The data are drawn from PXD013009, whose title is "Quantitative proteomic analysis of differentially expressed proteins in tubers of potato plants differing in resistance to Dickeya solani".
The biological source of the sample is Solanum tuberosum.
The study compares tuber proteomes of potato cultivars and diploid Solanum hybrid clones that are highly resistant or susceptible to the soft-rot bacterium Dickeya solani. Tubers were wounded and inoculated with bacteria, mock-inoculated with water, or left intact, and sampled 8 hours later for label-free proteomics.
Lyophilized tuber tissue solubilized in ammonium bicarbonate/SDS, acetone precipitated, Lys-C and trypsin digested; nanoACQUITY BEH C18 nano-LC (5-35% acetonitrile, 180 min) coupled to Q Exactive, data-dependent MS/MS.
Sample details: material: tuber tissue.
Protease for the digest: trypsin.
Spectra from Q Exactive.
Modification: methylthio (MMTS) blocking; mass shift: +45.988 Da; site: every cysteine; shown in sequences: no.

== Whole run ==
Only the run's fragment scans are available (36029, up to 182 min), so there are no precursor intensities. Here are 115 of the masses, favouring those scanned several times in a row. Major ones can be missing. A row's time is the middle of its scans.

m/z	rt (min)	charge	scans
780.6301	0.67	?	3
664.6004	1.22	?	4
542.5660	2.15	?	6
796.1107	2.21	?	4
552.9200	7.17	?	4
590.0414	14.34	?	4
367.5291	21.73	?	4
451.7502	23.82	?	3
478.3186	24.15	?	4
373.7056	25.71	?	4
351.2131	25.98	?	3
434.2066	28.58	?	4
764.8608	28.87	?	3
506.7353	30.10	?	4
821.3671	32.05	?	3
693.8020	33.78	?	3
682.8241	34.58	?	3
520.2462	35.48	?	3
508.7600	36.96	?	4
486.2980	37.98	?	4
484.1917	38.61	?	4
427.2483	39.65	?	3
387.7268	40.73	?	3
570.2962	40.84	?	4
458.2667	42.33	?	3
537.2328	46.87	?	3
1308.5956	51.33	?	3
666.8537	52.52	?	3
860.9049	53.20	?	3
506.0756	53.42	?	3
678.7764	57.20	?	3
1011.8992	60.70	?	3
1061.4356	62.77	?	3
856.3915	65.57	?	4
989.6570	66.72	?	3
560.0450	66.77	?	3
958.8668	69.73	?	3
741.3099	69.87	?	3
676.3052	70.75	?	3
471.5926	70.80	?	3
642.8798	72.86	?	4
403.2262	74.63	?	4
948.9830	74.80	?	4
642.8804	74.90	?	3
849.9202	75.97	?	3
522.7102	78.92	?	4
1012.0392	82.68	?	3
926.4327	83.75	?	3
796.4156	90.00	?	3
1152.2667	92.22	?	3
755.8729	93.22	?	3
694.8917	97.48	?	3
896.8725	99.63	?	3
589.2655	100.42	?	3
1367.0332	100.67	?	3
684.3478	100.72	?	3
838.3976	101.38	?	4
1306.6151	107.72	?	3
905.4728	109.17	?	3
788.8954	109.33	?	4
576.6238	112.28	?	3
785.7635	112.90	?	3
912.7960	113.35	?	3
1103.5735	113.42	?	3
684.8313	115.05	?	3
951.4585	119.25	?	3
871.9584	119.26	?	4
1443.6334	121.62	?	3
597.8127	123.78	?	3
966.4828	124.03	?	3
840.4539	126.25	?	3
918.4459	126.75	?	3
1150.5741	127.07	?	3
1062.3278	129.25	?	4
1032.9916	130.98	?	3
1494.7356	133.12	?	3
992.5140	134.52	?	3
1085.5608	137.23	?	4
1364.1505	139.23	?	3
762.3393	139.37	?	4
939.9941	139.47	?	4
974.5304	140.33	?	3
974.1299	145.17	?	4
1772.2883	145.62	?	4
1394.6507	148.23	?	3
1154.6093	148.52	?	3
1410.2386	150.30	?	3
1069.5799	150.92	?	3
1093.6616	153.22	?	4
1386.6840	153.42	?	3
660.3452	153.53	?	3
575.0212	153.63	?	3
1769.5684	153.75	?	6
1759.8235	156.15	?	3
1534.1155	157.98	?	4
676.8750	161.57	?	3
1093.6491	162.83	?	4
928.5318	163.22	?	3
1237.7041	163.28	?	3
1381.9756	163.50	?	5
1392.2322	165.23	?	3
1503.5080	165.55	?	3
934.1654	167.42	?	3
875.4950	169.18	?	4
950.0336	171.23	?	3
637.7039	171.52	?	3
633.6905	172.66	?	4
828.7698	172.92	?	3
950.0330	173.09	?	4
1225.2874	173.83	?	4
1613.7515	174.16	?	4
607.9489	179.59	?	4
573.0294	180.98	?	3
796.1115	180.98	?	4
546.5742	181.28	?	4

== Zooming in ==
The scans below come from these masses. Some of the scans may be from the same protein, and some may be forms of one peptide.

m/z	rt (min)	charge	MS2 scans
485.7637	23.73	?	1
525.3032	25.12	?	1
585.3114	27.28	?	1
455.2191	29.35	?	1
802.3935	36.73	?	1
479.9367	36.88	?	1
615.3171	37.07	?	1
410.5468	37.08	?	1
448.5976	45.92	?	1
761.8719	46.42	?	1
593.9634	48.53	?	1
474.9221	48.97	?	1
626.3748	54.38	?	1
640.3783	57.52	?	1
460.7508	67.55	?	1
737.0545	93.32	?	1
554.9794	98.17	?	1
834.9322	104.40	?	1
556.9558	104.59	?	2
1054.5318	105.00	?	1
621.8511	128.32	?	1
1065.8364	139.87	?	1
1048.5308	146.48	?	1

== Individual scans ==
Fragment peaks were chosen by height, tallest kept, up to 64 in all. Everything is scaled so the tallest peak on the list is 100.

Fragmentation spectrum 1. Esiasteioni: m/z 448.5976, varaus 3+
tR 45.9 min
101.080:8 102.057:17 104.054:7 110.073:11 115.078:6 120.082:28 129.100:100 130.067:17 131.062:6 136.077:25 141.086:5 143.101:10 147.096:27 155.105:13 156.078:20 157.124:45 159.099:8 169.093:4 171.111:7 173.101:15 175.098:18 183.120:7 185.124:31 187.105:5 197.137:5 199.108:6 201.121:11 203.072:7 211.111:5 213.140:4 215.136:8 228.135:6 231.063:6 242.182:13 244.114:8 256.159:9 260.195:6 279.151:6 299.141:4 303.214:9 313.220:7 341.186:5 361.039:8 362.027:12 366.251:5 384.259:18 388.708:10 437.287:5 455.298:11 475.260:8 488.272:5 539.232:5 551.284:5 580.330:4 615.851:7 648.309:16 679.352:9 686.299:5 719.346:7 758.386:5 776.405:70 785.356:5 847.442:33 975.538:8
Fragment matches:
- 303.214: y2 +RK
- 475.260: y4 +GD
- 679.352: y6 +GF
- 776.405: y7 +P
- 388.708: y7^2+
- 847.442: y8 +A
- 975.538: y9 +K
- 488.272: y9^2+
- 580.330: y11^2+ +AL
- 615.851: y12^2+ +A
- 384.259: int. AALK
- 120.082: Imm-F
Suggested sequence: IAALKAPGFGDRK
Probability correct: 99%

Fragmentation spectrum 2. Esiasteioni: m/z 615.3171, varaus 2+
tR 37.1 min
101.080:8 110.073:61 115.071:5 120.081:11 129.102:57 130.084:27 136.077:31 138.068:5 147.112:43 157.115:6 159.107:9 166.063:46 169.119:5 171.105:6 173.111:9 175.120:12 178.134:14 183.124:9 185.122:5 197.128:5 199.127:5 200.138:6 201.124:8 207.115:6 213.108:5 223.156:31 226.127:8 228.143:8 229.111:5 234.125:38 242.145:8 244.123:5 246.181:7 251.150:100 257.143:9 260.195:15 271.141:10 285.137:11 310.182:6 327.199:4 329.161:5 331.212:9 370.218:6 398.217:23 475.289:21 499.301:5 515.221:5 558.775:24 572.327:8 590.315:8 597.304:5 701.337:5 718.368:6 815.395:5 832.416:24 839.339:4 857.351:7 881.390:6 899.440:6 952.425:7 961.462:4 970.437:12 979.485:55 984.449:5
Fragment matches:
- 147.112: y1 +K
- 260.195: y2 +I
- 475.289: y5 +GSA
- 590.315: y6 +D
- 718.368: y7 +Q
- 832.416: y8 +N
- 979.485: y9 +F
- 558.775: y10^2+ +H
- 251.150: b2 +LH
- 398.217: b3 +F
- 970.437: b9
- 129.102: y1-18
- 130.084: y1-17
- 701.337: y7-17
- 815.395: y8-17
- 961.462: y9-18
- 881.390: b8-18
- 952.425: b9-18
- 223.156: a2
- 370.218: a3
- 285.137: int. HF
- 110.073: Imm-H
- 120.081: Imm-F
Suggested sequence: LHFNQDGSAIK
Probability correct: 99%

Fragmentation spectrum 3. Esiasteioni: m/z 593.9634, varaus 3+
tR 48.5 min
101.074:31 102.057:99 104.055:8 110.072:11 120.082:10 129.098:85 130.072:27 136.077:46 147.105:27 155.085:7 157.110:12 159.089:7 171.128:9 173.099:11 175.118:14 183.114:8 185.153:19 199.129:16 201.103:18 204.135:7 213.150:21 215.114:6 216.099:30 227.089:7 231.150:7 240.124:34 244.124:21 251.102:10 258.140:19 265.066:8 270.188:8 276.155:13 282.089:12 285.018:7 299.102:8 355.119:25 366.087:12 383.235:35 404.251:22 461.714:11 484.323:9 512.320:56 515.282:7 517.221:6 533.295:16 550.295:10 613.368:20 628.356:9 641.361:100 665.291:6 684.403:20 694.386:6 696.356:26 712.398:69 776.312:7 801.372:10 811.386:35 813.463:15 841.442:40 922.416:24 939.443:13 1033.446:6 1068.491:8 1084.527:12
Fragment matches:
- 276.155: y2 +EK
- 404.251: y3 +K
- 533.295: y4 +E
- 696.356: y5 +Y
- 811.386: y6 +D
- 939.443: y7 +Q
- 1068.491: y8 +E
- 512.320: b4
- 641.361: b5 +E
- 712.398: b6 +A
- 841.442: b7 +E
- 1084.527: b9 +QD
- 515.282: y4-18
- 922.416: y7-17
- 461.714: y7-17^2+
- 694.386: b6-18
- 484.323: a4
- 613.368: a5
- 684.403: a6
- 102.057: Imm-E
- 136.077: Imm-Y
Suggested sequence: RLLEEAEQDYEKEK
Probability correct: 99%

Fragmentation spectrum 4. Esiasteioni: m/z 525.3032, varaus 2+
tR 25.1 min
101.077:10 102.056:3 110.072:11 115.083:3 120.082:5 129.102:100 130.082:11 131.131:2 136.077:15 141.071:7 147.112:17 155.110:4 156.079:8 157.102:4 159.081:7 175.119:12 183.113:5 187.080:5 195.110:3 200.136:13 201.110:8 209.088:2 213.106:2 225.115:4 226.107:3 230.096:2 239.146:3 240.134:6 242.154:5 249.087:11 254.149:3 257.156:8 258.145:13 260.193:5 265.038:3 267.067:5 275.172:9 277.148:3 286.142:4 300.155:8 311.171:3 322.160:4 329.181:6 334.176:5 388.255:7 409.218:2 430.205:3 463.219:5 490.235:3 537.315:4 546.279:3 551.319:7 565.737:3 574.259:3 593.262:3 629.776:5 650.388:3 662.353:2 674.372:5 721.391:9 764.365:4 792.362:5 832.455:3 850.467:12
Fragment matches:
- 147.112: y1 +K
- 275.172: y2 +Q
- 388.255: y3 +I
- 551.319: y4 +Y
- 650.388: y5 +V
- 850.467: y7 +EA
- 200.136: b2 +AK
- 329.181: b3 +E
- 662.353: b6 +AVY
- 129.102: y1-18
- 258.145: y2-17
- 832.455: y7-18
- 183.113: b2-17
- 311.171: b3-18
- 300.155: int. EAV
- 334.176: int. AVY
- 463.219: int. EAVY
- 102.056: Imm-E
- 136.077: Imm-Y
Suggested sequence: AKEAVYIQK
Probability correct: 99%

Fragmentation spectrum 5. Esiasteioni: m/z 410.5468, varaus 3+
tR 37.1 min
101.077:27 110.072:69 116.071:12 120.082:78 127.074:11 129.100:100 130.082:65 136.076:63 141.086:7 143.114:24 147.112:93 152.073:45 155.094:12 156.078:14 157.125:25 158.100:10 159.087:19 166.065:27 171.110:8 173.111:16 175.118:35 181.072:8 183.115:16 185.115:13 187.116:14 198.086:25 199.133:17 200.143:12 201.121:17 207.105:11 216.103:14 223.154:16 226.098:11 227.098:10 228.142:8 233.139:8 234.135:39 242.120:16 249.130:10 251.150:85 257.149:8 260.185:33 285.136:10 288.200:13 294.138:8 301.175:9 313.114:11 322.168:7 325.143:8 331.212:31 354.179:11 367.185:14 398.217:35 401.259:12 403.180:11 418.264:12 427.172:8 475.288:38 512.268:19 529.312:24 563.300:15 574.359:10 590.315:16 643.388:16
Same neutral mass as scan 2, in a different charge state and at about the same time. Shared peaks include that scan's b2, b3, y1, y5 and y6.
Fragment matches:
- 147.112: y1 +K
- 418.264: y4 +SAI
- 475.288: y5 +G
- 590.315: y6 +D
- 251.150: b2 +LH
- 398.217: b3 +F
- 512.268: b4 +N
- 201.121: y4-17^2+
- 233.139: b2-18
- 223.154: a2
- 110.072: Imm-H
- 120.082: Imm-F
Suggested sequence: LHFNQDGSAIK
Probability correct: 99%

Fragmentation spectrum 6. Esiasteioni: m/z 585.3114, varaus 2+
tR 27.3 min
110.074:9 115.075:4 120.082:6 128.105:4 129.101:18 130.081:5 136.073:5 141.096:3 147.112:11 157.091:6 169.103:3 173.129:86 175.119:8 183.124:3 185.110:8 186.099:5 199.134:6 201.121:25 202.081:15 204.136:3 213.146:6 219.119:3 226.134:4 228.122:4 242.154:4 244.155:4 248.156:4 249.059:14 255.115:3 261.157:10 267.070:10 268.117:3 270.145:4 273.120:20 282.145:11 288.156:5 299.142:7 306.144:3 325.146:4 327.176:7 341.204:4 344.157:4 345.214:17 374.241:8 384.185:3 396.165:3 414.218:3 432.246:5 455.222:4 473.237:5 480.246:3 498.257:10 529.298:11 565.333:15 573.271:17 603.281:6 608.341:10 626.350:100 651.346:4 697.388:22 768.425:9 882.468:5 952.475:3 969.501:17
Fragment matches:
- 147.112: y1 +K
- 345.214: y3 +PT
- 432.246: y4 +S
- 529.298: y5 +P
- 626.350: y6 +P
- 697.388: y7 +A
- 768.425: y8 +A
- 882.468: y9 +N
- 969.501: y10 +S
- 201.121: b2 +SI
- 288.156: b3 +S
- 473.237: b5 +NA
- 129.101: y1-18
- 608.341: y6-18
- 952.475: y10-17
- 270.145: b3-18
- 384.185: b4-18
- 455.222: b5-18
- 173.129: a2
- 202.081: int. SN
- 273.120: int. SNA
- 282.145: int. PPS
- 344.157: int. SNAA
- 480.246: int. PPSPT
Suggested sequence: SISNAAPPSPTK
Probability correct: 99%

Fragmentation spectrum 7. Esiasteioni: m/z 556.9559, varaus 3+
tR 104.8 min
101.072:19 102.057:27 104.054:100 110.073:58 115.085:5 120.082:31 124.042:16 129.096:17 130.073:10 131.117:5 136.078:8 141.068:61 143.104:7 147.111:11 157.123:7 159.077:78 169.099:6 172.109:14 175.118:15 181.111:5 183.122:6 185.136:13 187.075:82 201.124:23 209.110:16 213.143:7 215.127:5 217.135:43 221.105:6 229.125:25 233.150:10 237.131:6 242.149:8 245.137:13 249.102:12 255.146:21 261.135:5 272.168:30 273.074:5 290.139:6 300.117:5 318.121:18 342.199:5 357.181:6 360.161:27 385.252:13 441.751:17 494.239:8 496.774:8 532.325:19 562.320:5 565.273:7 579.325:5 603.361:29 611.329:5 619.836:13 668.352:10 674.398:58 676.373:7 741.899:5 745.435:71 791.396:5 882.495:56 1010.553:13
Fragment matches:
- 175.118: y1 +R
- 385.252: y3 +LP
- 532.325: y4 +F
- 603.361: y5 +A
- 674.398: y6 +A
- 745.435: y7 +A
- 882.495: y8 +H
- 441.751: y8^2+
- 1010.553: y9 +Q
- 562.320: y10^2+ +L
- 619.836: y11^2+ +D
- 676.373: y12^2+ +L
- 741.899: y13^2+ +M
- 255.146: y2-17
- 611.329: y11-17^2+
- 159.077: a2
- 242.149: int. LQ
- 360.161: int. MLD
- 494.239: int. DLQH
- 101.072: Imm-Q
- 104.054: Imm-M
- 110.073: Imm-H
- 120.082: Imm-F
Suggested sequence: GEMLDLQHAAAFLPR
Probability correct: 99%

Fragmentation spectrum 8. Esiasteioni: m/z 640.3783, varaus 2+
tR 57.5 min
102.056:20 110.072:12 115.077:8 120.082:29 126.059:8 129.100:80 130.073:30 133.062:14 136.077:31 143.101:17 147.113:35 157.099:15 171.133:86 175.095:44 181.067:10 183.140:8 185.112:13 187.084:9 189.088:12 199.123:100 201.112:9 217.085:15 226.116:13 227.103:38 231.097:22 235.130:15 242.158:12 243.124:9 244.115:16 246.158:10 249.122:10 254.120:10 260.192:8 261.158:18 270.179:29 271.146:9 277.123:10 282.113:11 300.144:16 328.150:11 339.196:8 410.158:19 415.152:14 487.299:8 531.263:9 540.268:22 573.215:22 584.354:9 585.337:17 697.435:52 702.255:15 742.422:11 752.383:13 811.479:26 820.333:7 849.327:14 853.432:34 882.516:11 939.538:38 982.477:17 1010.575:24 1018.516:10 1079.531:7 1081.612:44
Fragment matches:
- 246.158: y2 +AR
- 487.299: y4 +QI
- 697.435: y6 +PI
- 811.479: y7 +N
- 882.516: y8 +A
- 939.538: y9 +G
- 1010.575: y10 +A
- 1081.612: y11 +A
- 270.179: b3 +VVA
Suggested sequence: VVAAGANPIQIAR
Probability correct: 99%
Further peaks fit a co-eluting peptide: DSPETYEEALK/2 at m/z 641.30, with y1 147.113, y6 752.383, y7 853.432, y8 982.477, y9 1079.531

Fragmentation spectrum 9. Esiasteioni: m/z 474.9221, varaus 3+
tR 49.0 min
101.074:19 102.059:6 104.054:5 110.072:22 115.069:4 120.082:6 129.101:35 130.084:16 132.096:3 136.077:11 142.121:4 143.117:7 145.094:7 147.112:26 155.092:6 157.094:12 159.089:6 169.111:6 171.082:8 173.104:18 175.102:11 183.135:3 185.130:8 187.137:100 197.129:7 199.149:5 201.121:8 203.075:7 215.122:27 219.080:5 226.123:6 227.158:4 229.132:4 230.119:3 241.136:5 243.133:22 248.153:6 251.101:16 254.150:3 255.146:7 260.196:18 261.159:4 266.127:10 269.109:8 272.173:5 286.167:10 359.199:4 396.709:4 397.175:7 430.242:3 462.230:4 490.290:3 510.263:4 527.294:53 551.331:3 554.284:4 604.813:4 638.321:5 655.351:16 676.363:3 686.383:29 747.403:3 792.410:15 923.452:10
Fragment matches:
- 272.173: y2 +PR
- 359.199: y3 +S
- 430.242: y4 +A
- 527.294: y5 +P
- 655.351: y6 +Q
- 792.410: y7 +H
- 396.709: y7^2+
- 923.452: y8 +M
- 462.230: y8^2+
- 554.284: y10^2+ +AI
- 604.813: y11^2+ +T
- 255.146: y2-17
- 510.263: y5-17
- 638.321: y6-17
- 197.129: b2-18
- 104.054: Imm-M
- 110.072: Imm-H
Suggested sequence: TLTAIMHQPASPR
Probability correct: 99%

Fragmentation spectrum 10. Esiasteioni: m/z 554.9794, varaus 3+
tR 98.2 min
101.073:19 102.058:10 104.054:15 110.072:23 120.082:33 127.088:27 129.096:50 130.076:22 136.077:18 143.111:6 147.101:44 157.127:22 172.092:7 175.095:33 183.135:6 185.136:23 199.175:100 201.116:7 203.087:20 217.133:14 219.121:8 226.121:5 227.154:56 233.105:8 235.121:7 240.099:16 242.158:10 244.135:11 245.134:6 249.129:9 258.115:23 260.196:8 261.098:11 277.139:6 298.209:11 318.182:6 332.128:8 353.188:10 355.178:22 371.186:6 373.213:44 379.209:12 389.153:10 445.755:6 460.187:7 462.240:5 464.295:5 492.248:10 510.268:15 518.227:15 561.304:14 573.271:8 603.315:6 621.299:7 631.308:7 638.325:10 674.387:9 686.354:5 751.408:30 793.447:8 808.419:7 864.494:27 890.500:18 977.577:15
Fragment matches:
- 510.268: y4
- 638.325: y5 +Q
- 751.408: y6 +L
- 864.494: y7 +L
- 977.577: y8 +L
- 298.209: b3 +LLA
- 686.354: b6 +MEQ
- 621.299: y5-17
- 332.128: int. AME
- 379.209: int. LQH
- 460.187: int. AMEQ
- 104.054: Imm-M
- 110.072: Imm-H
Suggested sequence: LLAMEQLLLQHPEK
Probability correct: 99%

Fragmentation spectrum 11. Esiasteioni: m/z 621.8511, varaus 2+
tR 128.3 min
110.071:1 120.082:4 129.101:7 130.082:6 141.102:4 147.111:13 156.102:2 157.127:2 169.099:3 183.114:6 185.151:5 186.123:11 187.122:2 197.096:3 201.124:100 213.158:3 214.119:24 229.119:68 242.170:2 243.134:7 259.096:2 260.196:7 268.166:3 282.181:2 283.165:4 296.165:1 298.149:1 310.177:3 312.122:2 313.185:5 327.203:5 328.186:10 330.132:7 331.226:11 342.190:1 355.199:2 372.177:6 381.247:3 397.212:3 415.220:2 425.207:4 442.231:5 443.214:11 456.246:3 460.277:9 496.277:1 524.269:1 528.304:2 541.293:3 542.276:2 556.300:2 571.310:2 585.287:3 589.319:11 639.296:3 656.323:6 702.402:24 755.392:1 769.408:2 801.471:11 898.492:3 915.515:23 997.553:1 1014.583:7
Fragment matches:
- 147.111: y1 +K
- 260.196: y2 +I
- 460.277: y4 +EA
- 589.319: y5 +E
- 702.402: y6 +L
- 801.471: y7 +V
- 915.515: y8 +N
- 1014.583: y9 +V
- 229.119: b2 +DL
- 328.186: b3 +V
- 442.231: b4 +N
- 541.293: b5 +V
- 129.101: y1-18
- 571.310: y5-18
- 898.492: y8-17
- 997.553: y9-17
- 310.177: b3-18
- 425.207: b4-17
- 524.269: b5-17
- 201.124: a2
- 186.123: int. VN-28
- 213.158: int. LV
- 214.119: int. VN
- 243.134: int. LE
- 313.185: int. VNV
- 327.203: int. LVN
- 372.177: int. LEE
- 443.214: int. LEEA
- 456.246: int. NVLE
Suggested sequence: DLVNVLEEAIK
Probability correct: 99%

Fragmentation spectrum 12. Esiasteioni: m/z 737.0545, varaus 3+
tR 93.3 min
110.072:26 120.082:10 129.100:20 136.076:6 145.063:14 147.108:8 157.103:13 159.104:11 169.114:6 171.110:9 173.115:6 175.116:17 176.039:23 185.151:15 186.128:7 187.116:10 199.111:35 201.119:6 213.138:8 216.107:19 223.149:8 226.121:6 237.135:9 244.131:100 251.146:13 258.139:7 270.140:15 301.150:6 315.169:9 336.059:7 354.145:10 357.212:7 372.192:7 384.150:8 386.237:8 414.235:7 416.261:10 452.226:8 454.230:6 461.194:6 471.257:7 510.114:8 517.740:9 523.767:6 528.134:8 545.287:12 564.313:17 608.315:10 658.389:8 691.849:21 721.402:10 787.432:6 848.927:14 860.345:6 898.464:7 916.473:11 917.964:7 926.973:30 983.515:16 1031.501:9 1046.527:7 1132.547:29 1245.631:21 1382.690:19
Fragment matches:
- 416.261: y3 +QLR
- 658.389: y5 +IE
- 787.432: y6 +E
- 916.473: y7 +E
- 1031.501: y8 +D
- 1132.547: y9 +T
- 1245.631: y10 +L
- 1382.690: y11 +H
- 691.849: y11^2+
- 848.927: y14^2+ +TNV
- 898.464: y15^2+ +V
- 926.973: y16^2+ +G
- 983.515: y17^2+ +L
- 145.063: b2 +SG
- 244.131: b3 +V
- 357.212: b4 +L
- 414.235: b5 +G
- 917.964: y16-18^2+
- 226.121: b3-18
- 386.237: a5
- 237.135: int. VH
- 452.226: int. TNVH
- 110.072: Imm-H
Suggested sequence: SGVLGVTNVHLTDEEIEQLR
Probability correct: 99%

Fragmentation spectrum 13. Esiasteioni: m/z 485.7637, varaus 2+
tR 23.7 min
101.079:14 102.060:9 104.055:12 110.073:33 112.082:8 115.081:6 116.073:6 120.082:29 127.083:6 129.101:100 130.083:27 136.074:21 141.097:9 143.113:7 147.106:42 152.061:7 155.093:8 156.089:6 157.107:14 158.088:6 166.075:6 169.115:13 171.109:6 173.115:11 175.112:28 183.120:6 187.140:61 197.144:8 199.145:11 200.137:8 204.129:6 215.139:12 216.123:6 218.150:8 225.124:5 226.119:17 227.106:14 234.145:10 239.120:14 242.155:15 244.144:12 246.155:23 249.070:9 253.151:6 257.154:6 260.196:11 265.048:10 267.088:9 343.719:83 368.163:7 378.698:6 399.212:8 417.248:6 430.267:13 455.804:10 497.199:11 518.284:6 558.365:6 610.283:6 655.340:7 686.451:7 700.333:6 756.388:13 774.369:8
Fragment matches:
- 260.196: y2 +IK
- 518.284: y4 +EE
- 655.340: y5 +H
- 756.388: y6 +T
- 378.698: y6^2+
- 215.139: b2 +TL
- 129.101: y1-18
- 110.073: Imm-H
Suggested sequence: TLTHEEIK
Probability correct: 90%

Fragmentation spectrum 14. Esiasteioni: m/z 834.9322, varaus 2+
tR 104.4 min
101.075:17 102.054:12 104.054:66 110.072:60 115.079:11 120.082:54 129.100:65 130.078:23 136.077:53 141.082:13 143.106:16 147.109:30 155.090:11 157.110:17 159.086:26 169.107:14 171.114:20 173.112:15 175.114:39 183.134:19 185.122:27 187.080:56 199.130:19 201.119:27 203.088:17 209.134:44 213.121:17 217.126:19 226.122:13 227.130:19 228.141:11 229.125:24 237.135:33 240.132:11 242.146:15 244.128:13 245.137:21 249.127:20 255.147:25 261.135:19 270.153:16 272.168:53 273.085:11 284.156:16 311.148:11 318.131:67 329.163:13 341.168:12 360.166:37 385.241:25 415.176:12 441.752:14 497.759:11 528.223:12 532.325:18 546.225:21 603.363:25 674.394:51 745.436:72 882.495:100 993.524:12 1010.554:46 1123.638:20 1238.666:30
Same neutral mass as scan 7, at another charge and at about the same time. Recurring here: that scan's y4, y5, y6, y7, y8, y8^2+ and y9.
Fragment matches:
- 532.325: y4
- 603.363: y5 +A
- 674.394: y6 +A
- 745.436: y7 +A
- 882.495: y8 +H
- 441.752: y8^2+
- 1010.554: y9 +Q
- 1123.638: y10 +L
- 1238.666: y11 +D
- 546.225: b5
- 157.110: y1-18
- 255.147: y2-17
- 993.524: y9-17
- 102.054: Imm-E
- 104.054: Imm-M
- 110.072: Imm-H
- 120.082: Imm-F
Suggested sequence: GEMLDLQHAAAFLPR
Probability correct: 99%

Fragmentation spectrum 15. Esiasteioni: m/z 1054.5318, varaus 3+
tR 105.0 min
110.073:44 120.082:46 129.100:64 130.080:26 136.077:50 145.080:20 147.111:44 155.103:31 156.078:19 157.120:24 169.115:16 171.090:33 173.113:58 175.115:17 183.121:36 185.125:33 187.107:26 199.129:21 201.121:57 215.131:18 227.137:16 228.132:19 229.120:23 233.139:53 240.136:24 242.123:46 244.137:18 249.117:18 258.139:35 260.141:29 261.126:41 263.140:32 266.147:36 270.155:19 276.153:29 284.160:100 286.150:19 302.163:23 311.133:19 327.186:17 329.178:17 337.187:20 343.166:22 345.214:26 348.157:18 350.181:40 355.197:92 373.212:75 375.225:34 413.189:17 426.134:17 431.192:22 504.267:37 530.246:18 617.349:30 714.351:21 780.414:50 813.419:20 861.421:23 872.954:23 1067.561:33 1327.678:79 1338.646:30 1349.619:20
Fragment matches:
- 147.111: y1 +K
- 276.153: y2 +E
- 375.225: y3 +V
- 504.267: y4 +E
- 617.349: y5 +L
- 780.414: y6 +Y
- 1067.561: y9 +STV
- 1327.678: y11 +PY
- 1338.646: y23^2+
- 201.121: b2 +LS
- 373.212: b4 +TA
- 861.421: b16^2+
- 129.100: y1-18
- 284.160: b3-18
- 355.197: b4-18
- 714.351: b14-18^2+
- 345.214: a4
- 229.120: int. DL
- 263.140: int. VY
- 348.157: int. PYS
- 110.073: Imm-H
- 120.082: Imm-F
- 136.077: Imm-Y
Suggested sequence: LSTAINDLANAHHSEFLPYSTVYLEVEK
Probability correct: 90%

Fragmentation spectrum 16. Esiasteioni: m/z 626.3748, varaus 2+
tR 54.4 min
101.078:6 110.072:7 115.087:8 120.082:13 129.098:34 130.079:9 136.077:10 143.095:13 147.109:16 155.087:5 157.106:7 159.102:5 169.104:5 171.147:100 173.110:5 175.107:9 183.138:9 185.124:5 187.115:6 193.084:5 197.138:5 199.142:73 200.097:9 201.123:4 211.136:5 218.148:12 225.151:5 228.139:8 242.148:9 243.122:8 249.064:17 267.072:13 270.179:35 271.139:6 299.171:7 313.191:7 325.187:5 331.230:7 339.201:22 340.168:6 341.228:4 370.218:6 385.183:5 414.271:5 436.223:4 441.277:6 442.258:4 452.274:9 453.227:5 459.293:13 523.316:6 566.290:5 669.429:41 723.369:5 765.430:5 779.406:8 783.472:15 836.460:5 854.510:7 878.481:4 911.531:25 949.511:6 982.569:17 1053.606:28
Fragment matches:
- 218.148: y2 +AK
- 331.230: y3 +I
- 459.293: y4 +Q
- 669.429: y6 +PI
- 783.472: y7 +N
- 854.510: y8 +A
- 911.531: y9 +G
- 982.569: y10 +A
- 1053.606: y11 +A
- 199.142: b2 +VV
- 270.179: b3 +A
- 201.123: y2-17
- 566.290: b7-17
- 171.147: a2
- 242.148: int. IQ
- 271.139: int. AAGA
- 299.171: int. VAAG
- 325.187: int. NPI
- 339.201: int. PIQ
Suggested sequence: VVAAGANPIQIAK
Probability correct: 99%

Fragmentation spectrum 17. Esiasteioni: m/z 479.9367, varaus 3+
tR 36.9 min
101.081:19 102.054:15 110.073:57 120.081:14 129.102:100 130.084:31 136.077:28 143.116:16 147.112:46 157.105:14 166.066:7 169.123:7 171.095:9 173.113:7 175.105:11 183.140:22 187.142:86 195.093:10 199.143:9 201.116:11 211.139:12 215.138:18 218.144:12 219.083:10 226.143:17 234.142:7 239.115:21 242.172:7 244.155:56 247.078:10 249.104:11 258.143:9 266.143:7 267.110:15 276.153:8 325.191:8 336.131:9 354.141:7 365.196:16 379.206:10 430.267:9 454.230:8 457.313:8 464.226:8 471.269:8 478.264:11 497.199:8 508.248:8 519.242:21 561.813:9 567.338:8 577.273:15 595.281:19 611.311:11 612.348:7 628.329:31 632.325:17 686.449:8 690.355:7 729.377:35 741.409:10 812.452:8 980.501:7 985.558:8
Fragment matches:
- 147.112: y1 +K
- 985.558: y8
- 561.813: y9^2+ +H
- 215.138: b2 +TL
- 129.102: y1-18
- 130.084: y1-17
- 187.142: a2
- 497.199: int. THEE
- 102.054: Imm-E
- 110.073: Imm-H
Suggested sequence: TLTHEEIKEIPK
Probability correct: 90%
Further peaks fit a co-eluting peptide: IQHESIPLNEEK/3 at m/z 479.58, with y2 276.153, b3 379.206, b4 508.248, y4 519.242, b5 595.281, y5 632.325, y6 729.377

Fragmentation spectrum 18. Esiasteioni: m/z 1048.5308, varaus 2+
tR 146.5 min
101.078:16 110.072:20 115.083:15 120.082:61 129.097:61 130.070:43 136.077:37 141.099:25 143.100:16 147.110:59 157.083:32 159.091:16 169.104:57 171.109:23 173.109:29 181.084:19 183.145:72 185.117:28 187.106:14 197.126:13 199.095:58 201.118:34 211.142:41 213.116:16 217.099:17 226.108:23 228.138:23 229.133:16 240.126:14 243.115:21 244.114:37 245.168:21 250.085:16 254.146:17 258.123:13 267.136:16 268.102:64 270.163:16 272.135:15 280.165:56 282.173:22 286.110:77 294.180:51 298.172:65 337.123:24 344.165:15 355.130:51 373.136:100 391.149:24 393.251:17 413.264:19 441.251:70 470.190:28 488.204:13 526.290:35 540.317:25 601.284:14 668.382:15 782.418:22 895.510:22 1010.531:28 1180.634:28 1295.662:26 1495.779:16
Fragment matches:
- 147.110: y1 +K
- 294.180: y2 +F
- 441.251: y3 +F
- 540.317: y4 +V
- 668.382: y5 +Q
- 782.418: y6 +N
- 895.510: y7 +L
- 1010.531: y8 +D
- 1180.634: y10 +GL
- 1295.662: y11 +D
- 1495.779: y13 +SL
- 391.149: b4
- 488.204: b5 +P
- 601.284: b6 +L
- 373.136: b4-18
- 470.190: b5-18
- 526.290: int. PLSLD
- 120.082: Imm-F
Suggested sequence: (ac)-SSSSPLSLDGLDLNQVFFK
Probability correct: 99%

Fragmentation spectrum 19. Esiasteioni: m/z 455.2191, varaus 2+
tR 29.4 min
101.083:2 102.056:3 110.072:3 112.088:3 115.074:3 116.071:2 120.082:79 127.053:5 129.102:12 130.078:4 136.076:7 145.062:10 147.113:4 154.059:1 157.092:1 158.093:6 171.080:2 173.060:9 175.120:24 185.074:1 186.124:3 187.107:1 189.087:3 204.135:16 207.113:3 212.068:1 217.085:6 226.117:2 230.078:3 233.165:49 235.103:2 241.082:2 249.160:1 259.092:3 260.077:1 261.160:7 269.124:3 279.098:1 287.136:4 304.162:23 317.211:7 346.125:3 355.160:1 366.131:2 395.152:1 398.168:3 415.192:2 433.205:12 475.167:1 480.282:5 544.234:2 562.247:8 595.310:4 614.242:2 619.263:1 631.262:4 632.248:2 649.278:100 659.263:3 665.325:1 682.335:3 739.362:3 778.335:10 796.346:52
Fragment matches:
- 175.120: y1 +R
- 304.162: y2 +E
- 433.205: y3 +E
- 562.247: y4 +E
- 649.278: y5 +S
- 796.346: y6 +F
- 261.160: b2 +IF
- 158.093: y1-17
- 287.136: y2-17
- 415.192: y3-18
- 544.234: y4-18
- 632.248: y5-17
- 778.335: y6-18
- 233.165: a2
- 241.082: int. EE-18
- 259.092: int. EE
- 346.125: int. SEE
- 475.167: int. SEEE
- 102.056: Imm-E
- 112.088: Imm-R-17
- 120.082: Imm-F
Suggested sequence: IFSEEER
Probability correct: 99%

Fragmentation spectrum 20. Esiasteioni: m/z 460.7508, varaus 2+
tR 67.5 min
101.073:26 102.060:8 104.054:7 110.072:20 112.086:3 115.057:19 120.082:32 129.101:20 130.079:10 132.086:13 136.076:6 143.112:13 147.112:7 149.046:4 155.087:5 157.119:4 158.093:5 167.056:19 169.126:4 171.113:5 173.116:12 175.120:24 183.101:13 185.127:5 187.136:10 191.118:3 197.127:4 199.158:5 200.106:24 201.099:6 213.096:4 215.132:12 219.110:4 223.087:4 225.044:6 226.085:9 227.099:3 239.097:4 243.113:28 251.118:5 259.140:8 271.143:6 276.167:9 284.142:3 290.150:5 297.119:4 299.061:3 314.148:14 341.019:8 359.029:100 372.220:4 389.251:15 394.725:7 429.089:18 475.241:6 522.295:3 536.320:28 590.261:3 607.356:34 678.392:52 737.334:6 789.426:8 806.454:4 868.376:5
Fragment matches: no ion series assigned
Suggested sequence: no confident match

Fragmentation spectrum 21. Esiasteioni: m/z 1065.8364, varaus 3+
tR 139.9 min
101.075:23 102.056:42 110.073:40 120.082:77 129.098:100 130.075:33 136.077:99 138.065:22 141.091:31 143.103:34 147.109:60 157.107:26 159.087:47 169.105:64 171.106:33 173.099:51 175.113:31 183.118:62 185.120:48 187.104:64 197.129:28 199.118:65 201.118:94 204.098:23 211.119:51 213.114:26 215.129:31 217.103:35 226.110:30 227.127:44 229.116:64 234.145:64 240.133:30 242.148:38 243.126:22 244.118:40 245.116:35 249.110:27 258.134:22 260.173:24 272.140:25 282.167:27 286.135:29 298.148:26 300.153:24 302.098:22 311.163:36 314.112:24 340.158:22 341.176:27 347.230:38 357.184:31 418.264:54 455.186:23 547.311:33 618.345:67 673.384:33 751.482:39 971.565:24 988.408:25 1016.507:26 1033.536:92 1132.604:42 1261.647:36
Fragment matches:
- 234.145: y2 +SK
- 347.230: y3 +L
- 418.264: y4 +A
- 547.311: y5 +E
- 618.345: y6 +A
- 1033.536: y10
- 1132.604: y11 +V
- 1261.647: y12 +E
- 229.116: b2 +EV
- 988.408: b9
- 1016.507: y10-17
- 102.056: a1
- 242.148: int. VAA
- 136.077: Imm-Y
Suggested sequence: EVEDSELADVAAVSAGNNYEVGNMIAEALSK
Probability correct: 90%

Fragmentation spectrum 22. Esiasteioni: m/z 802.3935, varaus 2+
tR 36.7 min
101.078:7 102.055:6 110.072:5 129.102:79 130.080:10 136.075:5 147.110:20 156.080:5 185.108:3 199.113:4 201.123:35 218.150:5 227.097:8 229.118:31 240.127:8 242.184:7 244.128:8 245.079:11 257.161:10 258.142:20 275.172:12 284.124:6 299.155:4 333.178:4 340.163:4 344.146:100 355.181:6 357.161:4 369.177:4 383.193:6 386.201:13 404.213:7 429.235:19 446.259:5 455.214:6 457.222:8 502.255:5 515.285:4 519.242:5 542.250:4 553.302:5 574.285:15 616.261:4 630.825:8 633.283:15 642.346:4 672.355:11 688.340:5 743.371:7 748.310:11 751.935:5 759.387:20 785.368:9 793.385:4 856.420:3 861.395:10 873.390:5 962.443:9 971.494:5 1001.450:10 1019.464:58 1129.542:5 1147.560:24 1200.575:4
Fragment matches:
- 275.172: y2 +QK
- 404.213: y3 +E
- 519.242: y4 +D
- 633.283: y5 +N
- 748.310: y6 +D
- 861.395: y7 +L
- 962.443: y8 +T
- 1019.464: y9 +G
- 1147.560: y10 +K
- 574.285: y10^2+
- 630.825: y11^2+ +I
- 688.340: y12^2+ +D
- 229.118: b2 +VE
- 344.146: b3 +D
- 642.346: b6 +IKG
- 1200.575: b11
- 129.102: y1-18
- 257.161: y2-18
- 258.142: y2-17
- 386.201: y3-18
- 616.261: y5-17
- 1001.450: y9-18
- 1129.542: y10-18
- 201.123: a2
- 793.385: parent-18^2+
- 245.079: int. ED
- 102.055: Imm-E
Suggested sequence: VEDIKGTLDNDEQK
Probability correct: 99%

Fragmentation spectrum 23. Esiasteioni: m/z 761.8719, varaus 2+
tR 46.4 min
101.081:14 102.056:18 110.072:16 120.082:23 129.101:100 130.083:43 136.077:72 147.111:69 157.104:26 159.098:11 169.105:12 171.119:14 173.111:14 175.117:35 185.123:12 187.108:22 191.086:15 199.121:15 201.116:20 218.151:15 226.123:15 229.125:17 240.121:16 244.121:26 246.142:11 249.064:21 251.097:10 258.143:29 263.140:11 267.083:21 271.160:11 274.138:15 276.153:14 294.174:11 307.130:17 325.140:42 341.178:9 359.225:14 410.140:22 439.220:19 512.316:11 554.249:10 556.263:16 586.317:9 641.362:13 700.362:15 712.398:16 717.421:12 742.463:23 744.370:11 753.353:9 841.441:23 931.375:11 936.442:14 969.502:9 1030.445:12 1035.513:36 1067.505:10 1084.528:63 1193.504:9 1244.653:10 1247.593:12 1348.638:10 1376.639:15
Compared with scan 3, this peptide measures about 257.14 Da lighter. Recurring here: that scan's b4, b5, b6, b7, b9 and y2. Shifted by that mass: that scan's y3 to 147.111 (y1 here), y5 to 439.220 (y3 here), y6 to 554.249 (y4 here).
Fragment matches:
- 147.111: y1 +K
- 276.153: y2 +E
- 439.220: y3 +Y
- 554.249: y4 +D
- 512.316: b4
- 641.362: b5 +E
- 712.398: b6 +A
- 841.441: b7 +E
- 969.502: b8 +Q
- 1084.528: b9 +D
- 1247.593: b10 +Y
- 1376.639: b11 +E
- 129.101: y1-18
- 258.143: y2-18
- 1348.638: y11-18
- 1067.505: b9-17
- 753.353: parent-17^2+
- 102.056: Imm-E
- 136.077: Imm-Y
Suggested sequence: RLLEEAEQDYEK
Probability correct: 99%

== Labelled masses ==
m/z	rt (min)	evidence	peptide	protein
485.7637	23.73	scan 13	TLTHEEIK	Protein yrdA (M1B839)
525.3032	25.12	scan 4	AKEAVYIQK	ATPase inhibitor (M1C7S3)
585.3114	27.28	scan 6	SISNAAPPSPTK	L-lactate dehydrogenase (M1A0Y3)
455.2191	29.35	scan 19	IFSEEER	ATPase inhibitor (M1C7S3)
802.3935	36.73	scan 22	VEDIKGTLDNDEQK	RuBisCO large subunit-binding protein subunit beta, chloroplastic (A0ABQ7VGG2)
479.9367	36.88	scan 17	TLTHEEIKEIPK	Protein yrdA (M1B839)
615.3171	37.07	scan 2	LHFNQDGSAIK	RuBisCO large subunit-binding protein subunit beta, chloroplastic (A0ABQ7VGG2)
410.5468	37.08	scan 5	LHFNQDGSAIK	RuBisCO large subunit-binding protein subunit beta, chloroplastic (A0ABQ7VGG2)
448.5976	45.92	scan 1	IAALKAPGFGDRK	RuBisCO large subunit-binding protein subunit beta, chloroplastic (A0ABQ7VGG2)
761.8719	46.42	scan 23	RLLEEAEQDYEK	RuBisCO large subunit-binding protein subunit beta, chloroplastic (A0ABQ7VGG2)
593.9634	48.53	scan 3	RLLEEAEQDYEKEK	RuBisCO large subunit-binding protein subunit beta, chloroplastic (A0ABQ7VGG2)
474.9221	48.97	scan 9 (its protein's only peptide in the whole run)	TLTAIMHQPASPR	UspA domain-containing protein (M1C1H1) (rests on one peptide)
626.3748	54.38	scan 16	VVAAGANPIQIAK	a variant or close relative of RuBisCO large subunit-binding protein subunit beta, chloroplastic (A0ABQ7VGG2)
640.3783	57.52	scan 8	VVAAGANPIQIAR	RuBisCO large subunit-binding protein subunit beta, chloroplastic (A0ABQ7VGG2)
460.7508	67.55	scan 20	unknown	-
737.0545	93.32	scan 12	SGVLGVTNVHLTDEEIEQLR	L-lactate dehydrogenase (M1A0Y3)
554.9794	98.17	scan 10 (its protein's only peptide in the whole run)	LLAMEQLLLQHPEK	Trehalose-6-phosphate synthase (A0ABQ7WI70) (rests on one peptide)
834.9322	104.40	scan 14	GEMLDLQHAAAFLPR	L-lactate dehydrogenase (M1A0Y3)
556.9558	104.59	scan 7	GEMLDLQHAAAFLPR	L-lactate dehydrogenase (M1A0Y3)
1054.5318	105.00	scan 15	LSTAINDLANAHHSEFLPYSTVYLEVEK	Protein yrdA (M1B839)
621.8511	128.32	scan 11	DLVNVLEEAIK	RuBisCO large subunit-binding protein subunit beta, chloroplastic (A0ABQ7VGG2)
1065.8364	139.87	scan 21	EVEDSELADVAAVSAGNNYEVGNMIAEALSK	RuBisCO large subunit-binding protein subunit beta, chloroplastic (A0ABQ7VGG2)
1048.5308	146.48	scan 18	(ac)-SSSSPLSLDGLDLNQVFFK	a variant or close relative of L-lactate dehydrogenase (M1A0Y3)

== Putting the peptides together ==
- Scans 1, 2, 3, 5, 8, 11, 16, 21, 22 and 23: 9 peptides of RuBisCO large subunit-binding protein subunit beta, chloroplastic (KY290_019231, A0ABQ7VGG2) or of its close relatives.
- Scans 4 and 19: 2 peptides of ATPase inhibitor (LOC102583805, M1C7S3). These scans cover residues 37-52 of its 112 residues.
- Scans 6, 7, 12, 14 and 18: 4 peptides of L-lactate dehydrogenase (LOC102604318, M1A0Y3) or of its close relatives.
- Scans 13, 15 and 17: 3 peptides of Protein yrdA (LOC102599718, M1B839). These scans cover residues 204-243 of its 252 residues.